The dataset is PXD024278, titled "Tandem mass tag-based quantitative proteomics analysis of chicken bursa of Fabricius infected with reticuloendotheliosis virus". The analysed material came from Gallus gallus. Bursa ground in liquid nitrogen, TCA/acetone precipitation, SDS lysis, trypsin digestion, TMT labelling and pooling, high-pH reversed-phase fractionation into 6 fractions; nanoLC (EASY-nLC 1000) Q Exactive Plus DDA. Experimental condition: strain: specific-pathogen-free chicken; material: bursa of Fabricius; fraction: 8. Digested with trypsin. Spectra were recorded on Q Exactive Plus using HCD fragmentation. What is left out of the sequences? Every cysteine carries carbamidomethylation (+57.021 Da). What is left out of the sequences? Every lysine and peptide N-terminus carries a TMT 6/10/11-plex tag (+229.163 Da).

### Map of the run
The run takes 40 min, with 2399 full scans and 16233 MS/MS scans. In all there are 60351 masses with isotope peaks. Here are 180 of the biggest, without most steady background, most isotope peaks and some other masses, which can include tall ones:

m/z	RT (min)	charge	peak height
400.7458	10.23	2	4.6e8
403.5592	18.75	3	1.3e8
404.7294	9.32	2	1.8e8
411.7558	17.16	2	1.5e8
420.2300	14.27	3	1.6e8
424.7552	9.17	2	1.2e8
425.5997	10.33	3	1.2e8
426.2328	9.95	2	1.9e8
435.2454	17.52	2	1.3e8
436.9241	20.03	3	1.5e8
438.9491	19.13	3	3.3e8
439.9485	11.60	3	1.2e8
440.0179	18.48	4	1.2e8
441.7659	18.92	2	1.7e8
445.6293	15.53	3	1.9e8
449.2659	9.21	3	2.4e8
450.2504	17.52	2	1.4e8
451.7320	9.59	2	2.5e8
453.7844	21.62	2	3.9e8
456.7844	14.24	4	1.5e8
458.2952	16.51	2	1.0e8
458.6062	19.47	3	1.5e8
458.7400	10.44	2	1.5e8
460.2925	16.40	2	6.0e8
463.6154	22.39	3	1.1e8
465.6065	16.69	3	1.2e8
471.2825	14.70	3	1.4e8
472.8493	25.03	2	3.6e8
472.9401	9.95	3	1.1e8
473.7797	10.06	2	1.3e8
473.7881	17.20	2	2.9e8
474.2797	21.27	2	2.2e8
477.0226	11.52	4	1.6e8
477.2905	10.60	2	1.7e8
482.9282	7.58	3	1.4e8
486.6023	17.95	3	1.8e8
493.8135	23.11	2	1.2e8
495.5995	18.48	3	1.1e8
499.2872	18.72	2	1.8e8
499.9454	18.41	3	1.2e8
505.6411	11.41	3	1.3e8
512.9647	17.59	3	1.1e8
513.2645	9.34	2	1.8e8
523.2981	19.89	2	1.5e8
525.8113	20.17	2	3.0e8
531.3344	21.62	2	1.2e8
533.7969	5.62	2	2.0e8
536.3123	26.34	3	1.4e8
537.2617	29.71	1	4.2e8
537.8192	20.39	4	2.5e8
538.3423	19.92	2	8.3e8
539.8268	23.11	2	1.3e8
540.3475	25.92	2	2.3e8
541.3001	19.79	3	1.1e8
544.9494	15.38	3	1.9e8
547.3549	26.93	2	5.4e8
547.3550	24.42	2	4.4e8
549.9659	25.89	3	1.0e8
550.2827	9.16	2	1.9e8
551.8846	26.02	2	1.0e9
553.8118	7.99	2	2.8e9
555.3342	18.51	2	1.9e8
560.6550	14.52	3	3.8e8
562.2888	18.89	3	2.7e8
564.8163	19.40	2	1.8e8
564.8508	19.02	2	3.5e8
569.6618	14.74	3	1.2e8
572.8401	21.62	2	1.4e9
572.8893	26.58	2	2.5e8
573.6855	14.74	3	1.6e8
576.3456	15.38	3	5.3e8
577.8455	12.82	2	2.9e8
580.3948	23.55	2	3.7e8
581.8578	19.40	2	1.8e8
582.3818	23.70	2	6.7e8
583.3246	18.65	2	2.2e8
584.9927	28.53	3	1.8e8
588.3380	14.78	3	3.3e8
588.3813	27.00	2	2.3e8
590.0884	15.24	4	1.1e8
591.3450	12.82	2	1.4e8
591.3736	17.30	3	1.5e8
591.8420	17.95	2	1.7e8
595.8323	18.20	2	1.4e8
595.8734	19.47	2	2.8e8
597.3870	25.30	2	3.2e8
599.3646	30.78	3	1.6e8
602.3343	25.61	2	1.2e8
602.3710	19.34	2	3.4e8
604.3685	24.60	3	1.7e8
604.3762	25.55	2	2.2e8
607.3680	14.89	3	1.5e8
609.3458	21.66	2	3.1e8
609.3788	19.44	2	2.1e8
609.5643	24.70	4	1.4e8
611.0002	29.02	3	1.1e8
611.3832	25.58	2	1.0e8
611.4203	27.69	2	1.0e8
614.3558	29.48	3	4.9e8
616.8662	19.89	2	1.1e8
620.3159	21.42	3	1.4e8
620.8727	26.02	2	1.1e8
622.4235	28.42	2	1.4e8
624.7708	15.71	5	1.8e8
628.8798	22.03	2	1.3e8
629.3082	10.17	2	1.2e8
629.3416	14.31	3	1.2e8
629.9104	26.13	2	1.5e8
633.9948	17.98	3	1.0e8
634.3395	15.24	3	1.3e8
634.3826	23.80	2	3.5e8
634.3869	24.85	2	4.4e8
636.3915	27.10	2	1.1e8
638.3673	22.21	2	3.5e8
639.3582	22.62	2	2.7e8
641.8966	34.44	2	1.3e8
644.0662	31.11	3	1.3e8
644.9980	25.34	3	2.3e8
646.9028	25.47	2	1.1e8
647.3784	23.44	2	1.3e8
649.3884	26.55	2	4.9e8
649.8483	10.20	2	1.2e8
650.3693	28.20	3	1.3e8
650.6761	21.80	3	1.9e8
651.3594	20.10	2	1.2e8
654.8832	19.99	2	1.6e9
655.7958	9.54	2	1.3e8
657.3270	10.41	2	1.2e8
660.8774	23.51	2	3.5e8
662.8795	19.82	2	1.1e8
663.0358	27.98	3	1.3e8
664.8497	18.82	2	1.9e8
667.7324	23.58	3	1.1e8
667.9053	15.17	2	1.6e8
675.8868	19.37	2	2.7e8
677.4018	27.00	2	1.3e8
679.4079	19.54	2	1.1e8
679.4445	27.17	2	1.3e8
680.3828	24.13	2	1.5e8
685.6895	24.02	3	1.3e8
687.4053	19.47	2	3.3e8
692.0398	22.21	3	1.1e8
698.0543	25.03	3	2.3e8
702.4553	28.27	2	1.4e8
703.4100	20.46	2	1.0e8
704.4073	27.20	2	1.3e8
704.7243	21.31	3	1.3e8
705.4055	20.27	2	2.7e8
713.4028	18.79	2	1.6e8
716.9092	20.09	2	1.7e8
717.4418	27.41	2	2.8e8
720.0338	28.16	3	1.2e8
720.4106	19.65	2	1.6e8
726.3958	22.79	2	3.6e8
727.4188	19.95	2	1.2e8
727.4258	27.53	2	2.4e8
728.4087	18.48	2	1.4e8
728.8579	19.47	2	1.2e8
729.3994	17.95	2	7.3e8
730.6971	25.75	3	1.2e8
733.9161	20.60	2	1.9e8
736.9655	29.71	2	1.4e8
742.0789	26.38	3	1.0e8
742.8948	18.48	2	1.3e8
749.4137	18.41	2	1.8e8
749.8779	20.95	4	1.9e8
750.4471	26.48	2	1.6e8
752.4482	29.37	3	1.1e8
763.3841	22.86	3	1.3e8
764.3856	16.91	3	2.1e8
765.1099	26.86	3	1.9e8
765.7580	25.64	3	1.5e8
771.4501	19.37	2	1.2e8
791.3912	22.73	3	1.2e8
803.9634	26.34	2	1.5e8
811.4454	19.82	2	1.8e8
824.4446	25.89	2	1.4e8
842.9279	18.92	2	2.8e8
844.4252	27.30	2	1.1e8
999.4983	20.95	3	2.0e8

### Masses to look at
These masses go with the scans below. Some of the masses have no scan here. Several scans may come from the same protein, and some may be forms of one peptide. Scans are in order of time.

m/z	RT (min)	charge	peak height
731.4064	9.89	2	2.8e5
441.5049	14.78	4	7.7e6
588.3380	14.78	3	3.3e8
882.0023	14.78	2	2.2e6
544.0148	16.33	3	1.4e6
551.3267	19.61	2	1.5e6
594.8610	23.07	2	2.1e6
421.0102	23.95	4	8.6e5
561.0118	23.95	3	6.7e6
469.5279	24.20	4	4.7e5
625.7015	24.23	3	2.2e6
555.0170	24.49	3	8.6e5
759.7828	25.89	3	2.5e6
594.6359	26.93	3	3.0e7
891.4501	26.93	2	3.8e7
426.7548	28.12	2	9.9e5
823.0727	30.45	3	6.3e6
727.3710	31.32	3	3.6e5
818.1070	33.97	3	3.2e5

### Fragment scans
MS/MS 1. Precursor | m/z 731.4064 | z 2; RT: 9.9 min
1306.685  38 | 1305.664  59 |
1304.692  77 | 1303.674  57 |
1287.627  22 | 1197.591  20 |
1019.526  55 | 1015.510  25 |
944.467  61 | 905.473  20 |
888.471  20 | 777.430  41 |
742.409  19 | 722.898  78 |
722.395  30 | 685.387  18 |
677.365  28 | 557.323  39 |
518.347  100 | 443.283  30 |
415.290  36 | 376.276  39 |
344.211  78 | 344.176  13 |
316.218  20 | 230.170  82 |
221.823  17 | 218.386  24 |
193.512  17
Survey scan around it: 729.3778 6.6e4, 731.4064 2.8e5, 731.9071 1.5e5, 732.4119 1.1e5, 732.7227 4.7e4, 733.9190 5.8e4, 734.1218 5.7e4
Annotation: 376.276: y1 +K; 518.347: y3 +AA; 777.430: y6 +GSD; 905.473: y7 +Q; 1019.526: y8 +N; 344.211: b1 +N; 443.283: b2 +V; 557.323: b3 +N; 685.387: b4 +Q; 742.409: b5 +G; 944.467: b7 +SD; 1015.510: b8 +A; 888.471: y7-NH3; 316.218: a1; 415.290: a2; 722.395: parent-H2O 2+; 722.898: parent-NH3 2+; 230.170: intact tag
Match: NVNQGSDAAK [99%]
From: Nucleoside-triphosphatase (F1NN66)

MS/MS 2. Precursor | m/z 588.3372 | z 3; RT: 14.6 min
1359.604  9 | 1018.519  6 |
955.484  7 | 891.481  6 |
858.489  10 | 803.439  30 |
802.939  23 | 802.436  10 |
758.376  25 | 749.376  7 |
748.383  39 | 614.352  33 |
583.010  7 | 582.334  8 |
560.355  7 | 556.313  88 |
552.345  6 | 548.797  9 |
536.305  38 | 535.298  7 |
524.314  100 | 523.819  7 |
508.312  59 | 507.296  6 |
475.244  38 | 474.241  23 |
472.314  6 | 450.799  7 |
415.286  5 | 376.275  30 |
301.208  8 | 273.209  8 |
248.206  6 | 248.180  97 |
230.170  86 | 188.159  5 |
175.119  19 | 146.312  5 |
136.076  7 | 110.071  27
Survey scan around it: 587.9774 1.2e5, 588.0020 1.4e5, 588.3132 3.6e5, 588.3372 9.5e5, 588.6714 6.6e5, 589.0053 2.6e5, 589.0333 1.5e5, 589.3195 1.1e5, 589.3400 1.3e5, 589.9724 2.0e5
Annotation: 376.275: y1 +K; 536.305: y2 +C; 748.383: y4 +PD; 301.208: b1 +A; 450.799: b4 2+ +LEK; 508.312: b5 2+ +D; 614.352: b7 2+ +PD; 273.209: a1; 582.334: parent-H2O 3+; 230.170: intact tag
Match: ALEKDPDCK [98%]
From: Lymphocyte cytosolic protein 1 (LCP1, A0A8V0XLM7)

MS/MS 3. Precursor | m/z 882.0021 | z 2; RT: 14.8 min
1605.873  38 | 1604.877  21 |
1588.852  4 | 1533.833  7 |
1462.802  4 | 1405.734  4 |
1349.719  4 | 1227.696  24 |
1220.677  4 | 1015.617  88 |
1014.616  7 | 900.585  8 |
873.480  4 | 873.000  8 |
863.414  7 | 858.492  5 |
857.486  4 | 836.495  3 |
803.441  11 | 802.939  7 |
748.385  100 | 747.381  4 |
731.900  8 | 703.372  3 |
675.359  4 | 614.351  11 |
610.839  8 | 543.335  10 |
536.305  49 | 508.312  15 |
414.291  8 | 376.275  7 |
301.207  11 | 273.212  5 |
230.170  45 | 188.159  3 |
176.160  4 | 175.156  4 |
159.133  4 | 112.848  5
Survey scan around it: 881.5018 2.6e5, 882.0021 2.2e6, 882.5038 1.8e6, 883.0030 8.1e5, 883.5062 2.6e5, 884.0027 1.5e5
The same neutral mass as scan 2, in a different charge state and at about the same time. The peaks in common include that scan's b1, b5 2+, b7 2+, y1, y2 and y4.
Annotation: 376.275: y1 +K; 536.305: y2 +C; 748.385: y4 +PD; 863.414: y5 +D; 1220.677: y6 +K; 610.839: y6 2+; 1349.719: y7 +E; 675.359: y7 2+; 1462.802: y8 +L; 731.900: y8 2+; 301.207: b1 +A; 414.291: b2 +L; 543.335: b3 +E; 900.585: b4 +K; 1015.617: b5 +D; 508.312: b5 2+; 1227.696: b7 +PD; 614.351: b7 2+; 273.212: a1; 873.000: parent-H2O 2+; 873.480: parent-NH3 2+; 230.170: intact tag
Match: ALEKDPDCK [99%]
From: Lymphocyte cytosolic protein 1 (LCP1, A0A8V0XLM7)

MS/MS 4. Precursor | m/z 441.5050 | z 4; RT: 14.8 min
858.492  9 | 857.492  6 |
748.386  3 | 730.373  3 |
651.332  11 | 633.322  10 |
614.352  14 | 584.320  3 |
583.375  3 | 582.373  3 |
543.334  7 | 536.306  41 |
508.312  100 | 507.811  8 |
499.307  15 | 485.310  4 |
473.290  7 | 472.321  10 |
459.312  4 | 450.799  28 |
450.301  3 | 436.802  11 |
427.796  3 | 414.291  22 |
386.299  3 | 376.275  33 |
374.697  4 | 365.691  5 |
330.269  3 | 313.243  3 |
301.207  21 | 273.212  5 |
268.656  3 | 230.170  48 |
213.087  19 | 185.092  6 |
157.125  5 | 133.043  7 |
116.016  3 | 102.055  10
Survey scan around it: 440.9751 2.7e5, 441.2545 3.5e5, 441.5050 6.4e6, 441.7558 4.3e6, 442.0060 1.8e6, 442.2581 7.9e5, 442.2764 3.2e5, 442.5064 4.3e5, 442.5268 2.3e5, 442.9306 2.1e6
The same neutral mass as scan 2, in a different charge state and at about the same time. Shared peaks include scan 2's b1, b4 2+, b5 2+, b7 2+, y1, y2 and y4.
Annotation: 376.275: y1 +K; 536.306: y2 +C; 268.656: y2 2+; 651.332: y3 +D; 748.386: y4 +P; 374.697: y4 2+; 301.207: b1 +A; 414.291: b2 +L; 543.334: b3 +E; 450.799: b4 2+ +K; 508.312: b5 2+ +D; 614.352: b7 2+ +PD; 633.322: y3-H2O; 730.373: y4-H2O; 365.691: y4-H2O 2+; 499.307: b5-H2O 2+; 273.212: a1; 386.299: a2; 185.092: DP-CO internal; 213.087: DP internal; 473.290: KD internal; 102.055: imm. E; 133.043: imm. C(cam); 230.170: intact tag
Match: ALEKDPDCK [99%]
From: Lymphocyte cytosolic protein 1 (LCP1, A0A8V0XLM7)

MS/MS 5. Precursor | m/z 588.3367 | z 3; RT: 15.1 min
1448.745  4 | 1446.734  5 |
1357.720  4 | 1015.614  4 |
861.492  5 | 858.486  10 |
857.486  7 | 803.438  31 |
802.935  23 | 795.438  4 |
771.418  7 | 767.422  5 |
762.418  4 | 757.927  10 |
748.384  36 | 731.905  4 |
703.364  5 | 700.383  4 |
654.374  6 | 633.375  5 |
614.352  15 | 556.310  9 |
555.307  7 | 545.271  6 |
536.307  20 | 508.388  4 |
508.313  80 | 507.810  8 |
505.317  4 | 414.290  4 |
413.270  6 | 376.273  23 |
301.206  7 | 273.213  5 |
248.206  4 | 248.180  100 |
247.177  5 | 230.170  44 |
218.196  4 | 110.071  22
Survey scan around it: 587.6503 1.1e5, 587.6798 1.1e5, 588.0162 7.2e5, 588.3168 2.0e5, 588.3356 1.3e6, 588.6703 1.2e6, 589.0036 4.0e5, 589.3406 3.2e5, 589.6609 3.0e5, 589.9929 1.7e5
Same neutral mass as scan 3, in a different charge state and at about the same time. Recurring here: scan 3's b2, b5, b5 2+, b7 2+, y1, y2, y4 and y8 2+.
Annotation: 376.273: y1 +K; 536.307: y2 +C; 748.384: y4 +PD; 731.905: y8 2+; 301.206: b1 +A; 414.290: b2 +L; 1015.614: b5 +EKD; 508.313: b5 2+; 614.352: b7 2+ +PD; 273.213: a1; 230.170: intact tag
Match: ALEKDPDCK [98%]
From: Lymphocyte cytosolic protein 1 (LCP1, A0A8V0XLM7)

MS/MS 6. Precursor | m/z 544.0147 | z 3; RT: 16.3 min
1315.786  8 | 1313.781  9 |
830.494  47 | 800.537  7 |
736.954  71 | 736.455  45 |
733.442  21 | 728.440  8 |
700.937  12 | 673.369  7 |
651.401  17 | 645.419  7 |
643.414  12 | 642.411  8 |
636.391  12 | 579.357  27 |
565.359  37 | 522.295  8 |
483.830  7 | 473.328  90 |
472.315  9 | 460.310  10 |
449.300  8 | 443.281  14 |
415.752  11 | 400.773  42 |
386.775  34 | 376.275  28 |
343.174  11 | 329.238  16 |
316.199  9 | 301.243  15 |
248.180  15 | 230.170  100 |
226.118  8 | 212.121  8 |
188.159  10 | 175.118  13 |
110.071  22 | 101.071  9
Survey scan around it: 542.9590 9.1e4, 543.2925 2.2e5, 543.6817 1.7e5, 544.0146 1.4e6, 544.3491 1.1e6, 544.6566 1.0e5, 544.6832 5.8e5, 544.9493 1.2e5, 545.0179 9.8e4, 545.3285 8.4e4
Annotation: 376.275: y1 +K; 473.328: y2 +P; 636.391: y3 +Y; 733.442: y4 +P; 830.494: y5 +P; 415.752: y5 2+; 651.401: y7 2+ +NK; 329.238: b1 +V; 443.281: b2 +N; 800.537: b3 +K; 400.773: b3 2+; 449.300: b4 2+ +P; 579.357: b6 2+ +PY; 301.243: a1; 230.170: intact tag
Match: VNKPPYPK [99%]
From: Lymphocyte cytosolic protein 1 (LCP1, A0A8V0XLM7)

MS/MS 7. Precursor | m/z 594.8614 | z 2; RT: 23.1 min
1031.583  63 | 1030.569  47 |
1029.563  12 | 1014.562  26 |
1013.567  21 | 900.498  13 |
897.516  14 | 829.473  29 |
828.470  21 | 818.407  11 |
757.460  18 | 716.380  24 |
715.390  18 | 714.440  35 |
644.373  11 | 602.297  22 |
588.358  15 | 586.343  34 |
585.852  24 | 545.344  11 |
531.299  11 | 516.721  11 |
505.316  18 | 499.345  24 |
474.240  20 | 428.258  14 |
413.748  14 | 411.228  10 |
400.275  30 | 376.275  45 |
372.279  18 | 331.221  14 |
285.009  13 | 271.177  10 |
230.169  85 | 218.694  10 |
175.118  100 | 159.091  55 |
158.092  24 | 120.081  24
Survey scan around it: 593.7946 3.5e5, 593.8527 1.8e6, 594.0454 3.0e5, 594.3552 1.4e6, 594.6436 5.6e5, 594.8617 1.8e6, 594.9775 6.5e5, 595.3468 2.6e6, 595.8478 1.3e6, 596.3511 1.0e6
Annotation: 175.118: y1 +R; 545.344: y5; 331.221: b1 +T; 531.299: b3 +AE; 644.373: b4 +L; 757.460: b5 +L; 158.092: y1-NH3; 897.516: b7-H2O; 585.852: parent-H2O 2+; 586.343: parent-NH3 2+; 230.169: intact tag
Match: TAELLSAVR [70%] or something unlisted [30%]
From: DNA-directed RNA polymerase II subunit GRINL1A (A0A8V0ZKV7), if the peptide is right

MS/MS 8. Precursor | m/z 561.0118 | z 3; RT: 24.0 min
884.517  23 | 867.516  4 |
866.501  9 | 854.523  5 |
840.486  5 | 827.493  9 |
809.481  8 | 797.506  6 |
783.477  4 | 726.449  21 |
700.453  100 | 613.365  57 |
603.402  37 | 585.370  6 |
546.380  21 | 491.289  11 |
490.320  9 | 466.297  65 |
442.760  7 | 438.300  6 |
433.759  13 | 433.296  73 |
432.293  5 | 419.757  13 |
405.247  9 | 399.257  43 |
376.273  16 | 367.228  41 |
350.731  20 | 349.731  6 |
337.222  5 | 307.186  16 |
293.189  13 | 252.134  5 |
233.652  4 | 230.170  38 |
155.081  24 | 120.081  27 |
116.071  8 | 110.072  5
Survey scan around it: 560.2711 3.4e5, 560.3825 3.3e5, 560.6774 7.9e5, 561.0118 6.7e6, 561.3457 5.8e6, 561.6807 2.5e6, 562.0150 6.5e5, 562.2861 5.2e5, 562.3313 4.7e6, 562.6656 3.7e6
Annotation: 376.273: y1 +K; 433.296: y2 +G; 546.380: y3 +I; 603.402: y4 +G; 700.453: y5 +P; 350.731: y5 2+; 797.506: y6 +P; 399.257: y6 2+; 854.523: y7 +G; 367.228: b1 +H; 466.297: b2 +V; 233.652: b2 2+; 613.365: b3 +F; 307.186: b3 2+; 726.449: b4 +L; 827.493: b5 +T; 884.517: b6 +G; 442.760: b6 2+; 491.289: b7 2+ +P; 809.481: b5-H2O; 405.247: b5-H2O 2+; 866.501: b6-H2O; 433.759: b6-H2O 2+; 438.300: a2; 585.370: a3; 155.081: GP internal; 252.134: GPP internal; 110.072: imm. H; 120.081: imm. F; 230.170: intact tag
Match: HVFLTGPPGIGK [99%]
From: Nucleoside-triphosphatase (F1NN66)

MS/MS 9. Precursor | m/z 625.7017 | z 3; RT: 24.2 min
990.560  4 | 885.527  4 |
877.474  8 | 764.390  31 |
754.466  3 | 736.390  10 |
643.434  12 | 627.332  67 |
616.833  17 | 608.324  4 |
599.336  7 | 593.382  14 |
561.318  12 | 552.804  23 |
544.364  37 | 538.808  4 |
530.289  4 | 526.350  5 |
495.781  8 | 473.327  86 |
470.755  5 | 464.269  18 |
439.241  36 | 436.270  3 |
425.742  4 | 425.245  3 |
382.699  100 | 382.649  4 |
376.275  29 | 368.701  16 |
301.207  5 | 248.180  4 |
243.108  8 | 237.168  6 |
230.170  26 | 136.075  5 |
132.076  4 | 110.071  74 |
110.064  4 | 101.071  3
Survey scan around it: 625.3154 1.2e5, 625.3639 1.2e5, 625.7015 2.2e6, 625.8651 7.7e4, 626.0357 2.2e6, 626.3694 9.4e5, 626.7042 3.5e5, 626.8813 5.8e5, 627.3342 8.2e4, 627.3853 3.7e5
Annotation: 376.275: y1 +K; 473.327: y2 +P; 237.168: y2 2+; 544.364: y3 +A; 643.434: y4 +V; 885.527: y6 +NQ; 301.207: b1 +A; 464.269: b2 +Y; 627.332: b3 +Y; 764.390: b4 +H; 382.699: b4 2+; 877.474: b5 +L; 439.241: b5 2+; 990.560: b6 +L; 495.781: b6 2+; 552.804: b7 2+ +N; 616.833: b8 2+ +Q; 526.350: y3-H2O; 754.466: y5-NH3; 608.324: b8-NH3 2+; 436.270: a2; 599.336: a3; 243.108: NQ internal; 101.071: imm. Q; 110.071: imm. H; 136.075: imm. Y; 230.170: intact tag
Match: AYYHLLNQVAPK [99%]
From: Lymphocyte cytosolic protein 1 (LCP1, A0A8V0XLM7)

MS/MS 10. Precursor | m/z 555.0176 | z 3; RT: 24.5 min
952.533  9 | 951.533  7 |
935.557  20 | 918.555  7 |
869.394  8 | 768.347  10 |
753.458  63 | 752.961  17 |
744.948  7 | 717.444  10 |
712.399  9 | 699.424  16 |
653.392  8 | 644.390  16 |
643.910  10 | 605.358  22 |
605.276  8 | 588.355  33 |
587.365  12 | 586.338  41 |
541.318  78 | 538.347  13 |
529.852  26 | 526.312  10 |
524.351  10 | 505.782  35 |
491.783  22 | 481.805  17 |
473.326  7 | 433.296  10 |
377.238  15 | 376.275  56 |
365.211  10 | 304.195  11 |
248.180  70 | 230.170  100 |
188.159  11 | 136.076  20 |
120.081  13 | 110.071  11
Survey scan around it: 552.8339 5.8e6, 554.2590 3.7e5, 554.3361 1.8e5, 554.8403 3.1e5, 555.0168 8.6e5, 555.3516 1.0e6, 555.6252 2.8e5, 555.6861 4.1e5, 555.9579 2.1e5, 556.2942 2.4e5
Annotation: 376.275: y1 +K; 588.355: y3 +PD; 529.852: y5 2+ +KL; 587.365: y6 2+ +D; 643.910: y7 2+ +I; 377.238: b1 +F; 481.805: b4 2+ +IDK; 538.347: b5 2+ +L; 644.390: b7 2+ +PD; 120.081: imm. F; 230.170: intact tag
Match: FIDKLPDK [99%]
From: DNA-directed RNA polymerase II subunit GRINL1A (A0A8V0ZKV7)

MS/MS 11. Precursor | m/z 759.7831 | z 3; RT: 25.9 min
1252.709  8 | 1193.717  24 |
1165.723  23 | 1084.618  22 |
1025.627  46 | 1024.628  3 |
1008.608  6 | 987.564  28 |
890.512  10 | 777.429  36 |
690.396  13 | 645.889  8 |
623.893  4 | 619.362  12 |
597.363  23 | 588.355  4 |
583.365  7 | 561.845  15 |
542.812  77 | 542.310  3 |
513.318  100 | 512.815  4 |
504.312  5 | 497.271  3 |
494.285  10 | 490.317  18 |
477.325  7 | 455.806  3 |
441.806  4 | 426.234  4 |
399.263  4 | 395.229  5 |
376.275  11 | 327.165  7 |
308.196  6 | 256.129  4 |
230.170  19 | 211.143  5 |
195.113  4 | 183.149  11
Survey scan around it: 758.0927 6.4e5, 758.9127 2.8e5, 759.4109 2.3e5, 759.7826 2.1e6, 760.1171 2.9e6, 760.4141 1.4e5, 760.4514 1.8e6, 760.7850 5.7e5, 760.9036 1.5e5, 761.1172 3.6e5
Annotation: 376.275: y1 +K; 490.317: y2 +N; 619.362: y3 +E; 690.396: y4 +A; 777.429: y5 +S; 890.512: y6 +I; 987.564: y7 +P; 494.285: y7 2+; 1084.618: y8 +P; 542.812: y8 2+; 1252.709: y10 +PA; 399.263: b5 2+; 455.806: b6 2+ +L; 1025.627: b7 +D; 513.318: b7 2+; 561.845: b8 2+ +P; 1193.717: b9 +A; 597.363: b9 2+; 645.889: b10 2+ +P; 1008.608: b7-NH3; 504.312: b7-H2O 2+; 588.355: b9-H2O 2+; 1165.723: a9; 183.149: PI-CO internal; 195.113: PP internal; 211.143: PI internal; 308.196: PPI internal; 395.229: PPIS internal; 230.170: intact tag
Match: RLQLGLDPAPPISAENK [99%]
From: Pre-mRNA polyadenylation factor Fip1 domain-containing protein (FIP1L1L, A0A8V0YCT7)

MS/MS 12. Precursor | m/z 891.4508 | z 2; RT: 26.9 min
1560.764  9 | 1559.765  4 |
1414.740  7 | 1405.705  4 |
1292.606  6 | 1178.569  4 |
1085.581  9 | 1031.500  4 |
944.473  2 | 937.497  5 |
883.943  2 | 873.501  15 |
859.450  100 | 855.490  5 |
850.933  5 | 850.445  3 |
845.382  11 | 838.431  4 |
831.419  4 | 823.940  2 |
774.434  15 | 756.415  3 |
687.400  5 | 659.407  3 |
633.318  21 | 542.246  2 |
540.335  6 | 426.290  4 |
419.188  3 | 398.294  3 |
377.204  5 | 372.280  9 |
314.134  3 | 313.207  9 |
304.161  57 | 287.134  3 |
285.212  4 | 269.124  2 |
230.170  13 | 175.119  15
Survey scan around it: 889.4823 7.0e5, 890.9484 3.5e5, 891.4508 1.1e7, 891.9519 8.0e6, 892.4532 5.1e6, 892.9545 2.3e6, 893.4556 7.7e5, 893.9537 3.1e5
Annotation: 175.119: y1 +R; 304.161: y2 +E; 419.188: y3 +D; 633.318: y5 +TI; 944.473: y8 +VPD; 1031.500: y9 +S; 1178.569: y10 +F; 1292.606: y11 +N; 1405.705: y12 +I; 377.204: b1 +M(+15.99); 838.431: b5; 937.497: b6 +V; 287.134: y2-NH3; 426.290: b2-CH4SO; 540.335: b3-CH4SO; 687.400: b4-CH4SO; 774.434: b5-CH4SO; 873.501: b6-CH4SO; 1085.581: b8-CH4SO; 1414.740: b11-CH4SO; 859.450: parent-CH4SO 2+; 314.134: PDT internal; 542.246: PDTID internal; 230.170: intact tag
Match: M(+15.99)INFSVPDTIDER [99%]
From: Lymphocyte cytosolic protein 1 (LCP1, A0A8V0XLM7)

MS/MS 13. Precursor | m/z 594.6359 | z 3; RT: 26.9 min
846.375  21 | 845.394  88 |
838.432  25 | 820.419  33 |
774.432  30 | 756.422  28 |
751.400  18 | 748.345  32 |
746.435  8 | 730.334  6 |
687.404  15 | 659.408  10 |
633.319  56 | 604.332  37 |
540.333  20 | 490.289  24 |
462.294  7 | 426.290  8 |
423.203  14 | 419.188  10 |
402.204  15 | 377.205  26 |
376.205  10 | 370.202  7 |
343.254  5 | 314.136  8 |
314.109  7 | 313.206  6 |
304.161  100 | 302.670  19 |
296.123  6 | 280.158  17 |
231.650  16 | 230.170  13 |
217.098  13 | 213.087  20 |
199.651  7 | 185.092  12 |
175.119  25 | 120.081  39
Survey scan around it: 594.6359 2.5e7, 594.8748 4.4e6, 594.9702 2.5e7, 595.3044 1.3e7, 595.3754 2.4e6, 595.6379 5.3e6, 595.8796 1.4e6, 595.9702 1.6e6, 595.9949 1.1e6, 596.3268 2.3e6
Same neutral mass as scan 12, at another charge and at about the same time. Shared peaks include that scan's b1, b5, y1, y2, y3 and y5.
Annotation: 175.119: y1 +R; 304.161: y2 +E; 419.188: y3 +D; 633.319: y5 +TI; 748.345: y6 +D; 845.394: y7 +P; 423.203: y7 2+; 377.205: b1 +M(+15.99); 490.289: b2 +I; 604.332: b3 +N; 751.400: b4 +F; 838.432: b5 +S; 730.334: y6-H2O; 426.290: b2-CH4SO; 540.333: b3-CH4SO; 687.404: b4-CH4SO; 774.432: b5-CH4SO; 820.419: b5-H2O; 462.294: a2; 185.092: PD-CO internal; 213.087: PD internal; 296.123: PDT-H2O internal; 314.136: PDT internal; 120.081: imm. F; 230.170: intact tag
Match: M(+15.99)INFSVPDTIDER [99%]
From: Lymphocyte cytosolic protein 1 (LCP1, A0A8V0XLM7)

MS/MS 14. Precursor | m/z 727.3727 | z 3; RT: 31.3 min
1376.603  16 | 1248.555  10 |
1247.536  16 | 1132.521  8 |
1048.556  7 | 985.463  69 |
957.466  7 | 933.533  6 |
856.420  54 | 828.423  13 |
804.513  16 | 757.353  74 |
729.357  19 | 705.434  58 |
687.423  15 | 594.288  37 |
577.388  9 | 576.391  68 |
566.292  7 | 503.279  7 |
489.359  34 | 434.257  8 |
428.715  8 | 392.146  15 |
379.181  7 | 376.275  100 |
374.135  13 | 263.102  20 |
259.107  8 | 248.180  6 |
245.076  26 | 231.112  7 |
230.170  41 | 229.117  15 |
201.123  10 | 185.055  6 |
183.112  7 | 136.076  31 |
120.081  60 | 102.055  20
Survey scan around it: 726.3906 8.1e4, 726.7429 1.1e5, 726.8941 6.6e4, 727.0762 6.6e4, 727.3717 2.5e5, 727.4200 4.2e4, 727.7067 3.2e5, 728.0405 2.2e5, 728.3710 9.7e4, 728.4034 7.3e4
Annotation: 376.275: y1 +K; 489.359: y2 +L; 576.391: y3 +S; 705.434: y4 +E; 933.533: y6 +EV; 434.257: b2 +GF; 594.288: b3 +C; 757.353: b4 +Y; 856.420: b5 +V; 985.463: b6 +E; 1132.521: b7 +F; 1376.603: b9 +DE; 687.423: y4-H2O; 566.292: a3; 729.357: a4; 828.423: a5; 957.466: a6; 183.112: SL-H2O internal; 201.123: SL internal; 229.117: VE internal; 245.076: DE internal; 263.102: FD internal; 374.135: EFD-H2O internal; 392.146: EFD internal; 102.055: imm. E; 120.081: imm. F; 136.076: imm. Y; 230.170: intact tag
Match: GFCYVEFDEVESLK [99%]
From: Eukaryotic translation initiation factor 4H (EIF4H, A0A8V1ANP9)

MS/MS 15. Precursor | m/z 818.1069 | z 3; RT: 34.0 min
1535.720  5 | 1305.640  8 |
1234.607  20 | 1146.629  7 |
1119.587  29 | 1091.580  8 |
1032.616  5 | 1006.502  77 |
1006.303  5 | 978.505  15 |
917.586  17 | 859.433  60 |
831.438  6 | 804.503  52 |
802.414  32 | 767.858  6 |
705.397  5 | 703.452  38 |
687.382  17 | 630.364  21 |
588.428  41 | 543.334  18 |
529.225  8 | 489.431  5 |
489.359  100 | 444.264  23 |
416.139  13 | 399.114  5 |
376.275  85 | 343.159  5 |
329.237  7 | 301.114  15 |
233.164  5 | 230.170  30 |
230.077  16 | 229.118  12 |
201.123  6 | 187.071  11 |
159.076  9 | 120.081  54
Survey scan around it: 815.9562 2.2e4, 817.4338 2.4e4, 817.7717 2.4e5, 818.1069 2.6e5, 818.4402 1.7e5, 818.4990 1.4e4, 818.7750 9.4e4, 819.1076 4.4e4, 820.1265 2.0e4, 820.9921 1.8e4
Annotation: 376.275: y1 +K; 489.359: y2 +L; 588.428: y3 +V; 703.452: y4 +D; 804.503: y5 +T; 917.586: y6 +L; 1032.616: y7 +D; 329.237: b1 +V; 444.264: b2 +D; 543.334: b3 +V; 630.364: b4 +S; 687.382: b5 +G; 802.414: b6 +N(+0.98); 859.433: b7 +G; 1006.502: b8 +F; 1119.587: b9 +I; 1234.607: b10 +D; 1305.640: b11 +A; 831.438: a7; 978.505: a8; 159.076: DA-CO internal; 187.071: DA internal; 201.123: ID-CO internal; 229.118: ID internal; 230.077: ND internal; 301.114: DAN internal; 343.159: NDL internal; 416.139: DAND internal; 120.081: imm. F; 230.170: intact tag
Match: VDVSGN(+0.98)GFIDANDLTDVLK selected as M+1 [90%]
From: Lymphocyte cytosolic protein 1 (LCP1, A0A8V0XLM7)

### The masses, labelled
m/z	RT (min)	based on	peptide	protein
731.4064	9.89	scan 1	NVNQGSDAAK	Nucleoside-triphosphatase (F1NN66)
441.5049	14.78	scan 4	ALEKDPDCK	LCP1
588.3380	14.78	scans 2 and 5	ALEKDPDCK	LCP1
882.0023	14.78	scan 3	ALEKDPDCK	LCP1
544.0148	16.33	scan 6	VNKPPYPK	LCP1
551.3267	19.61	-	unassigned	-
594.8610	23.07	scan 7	TAELLSAVR (uncertain)	DNA-directed RNA polymerase II subunit GRINL1A (A0A8V0ZKV7), if the peptide is right
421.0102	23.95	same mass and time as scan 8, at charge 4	HVFLTGPPGIGK	Nucleoside-triphosphatase (F1NN66)
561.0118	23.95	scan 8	HVFLTGPPGIGK	Nucleoside-triphosphatase (F1NN66)
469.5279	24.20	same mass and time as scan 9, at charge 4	AYYHLLNQVAPK	LCP1
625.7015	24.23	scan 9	AYYHLLNQVAPK	LCP1
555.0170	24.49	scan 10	FIDKLPDK	DNA-directed RNA polymerase II subunit GRINL1A (A0A8V0ZKV7)
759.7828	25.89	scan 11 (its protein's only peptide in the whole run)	RLQLGLDPAPPISAENK	FIP1L1L (rests on one peptide)
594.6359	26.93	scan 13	M(+15.99)INFSVPDTIDER	LCP1
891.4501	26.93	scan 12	M(+15.99)INFSVPDTIDER	LCP1
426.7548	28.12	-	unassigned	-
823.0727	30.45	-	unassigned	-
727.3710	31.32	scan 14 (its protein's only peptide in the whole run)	GFCYVEFDEVESLK	EIF4H (rests on one peptide)
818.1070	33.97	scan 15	VDVSGN(+0.98)GFIDANDLTDVLK selected as M+1	LCP1

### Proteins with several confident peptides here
- Scans 1 and 8: 2 peptides of Nucleoside-triphosphatase (F1NN66). These scans cover residues 4-15 and 98-107 of its 190 residues.
- Scans 2, 3, 4, 5, 6, 9, 12, 13 and 15: 5 peptides of Lymphocyte cytosolic protein 1 (LCP1, A0A8V0XLM7). These scans cover residues 61-79, 169-177, 202-214, 334-345 and 478-485 of its 663 residues.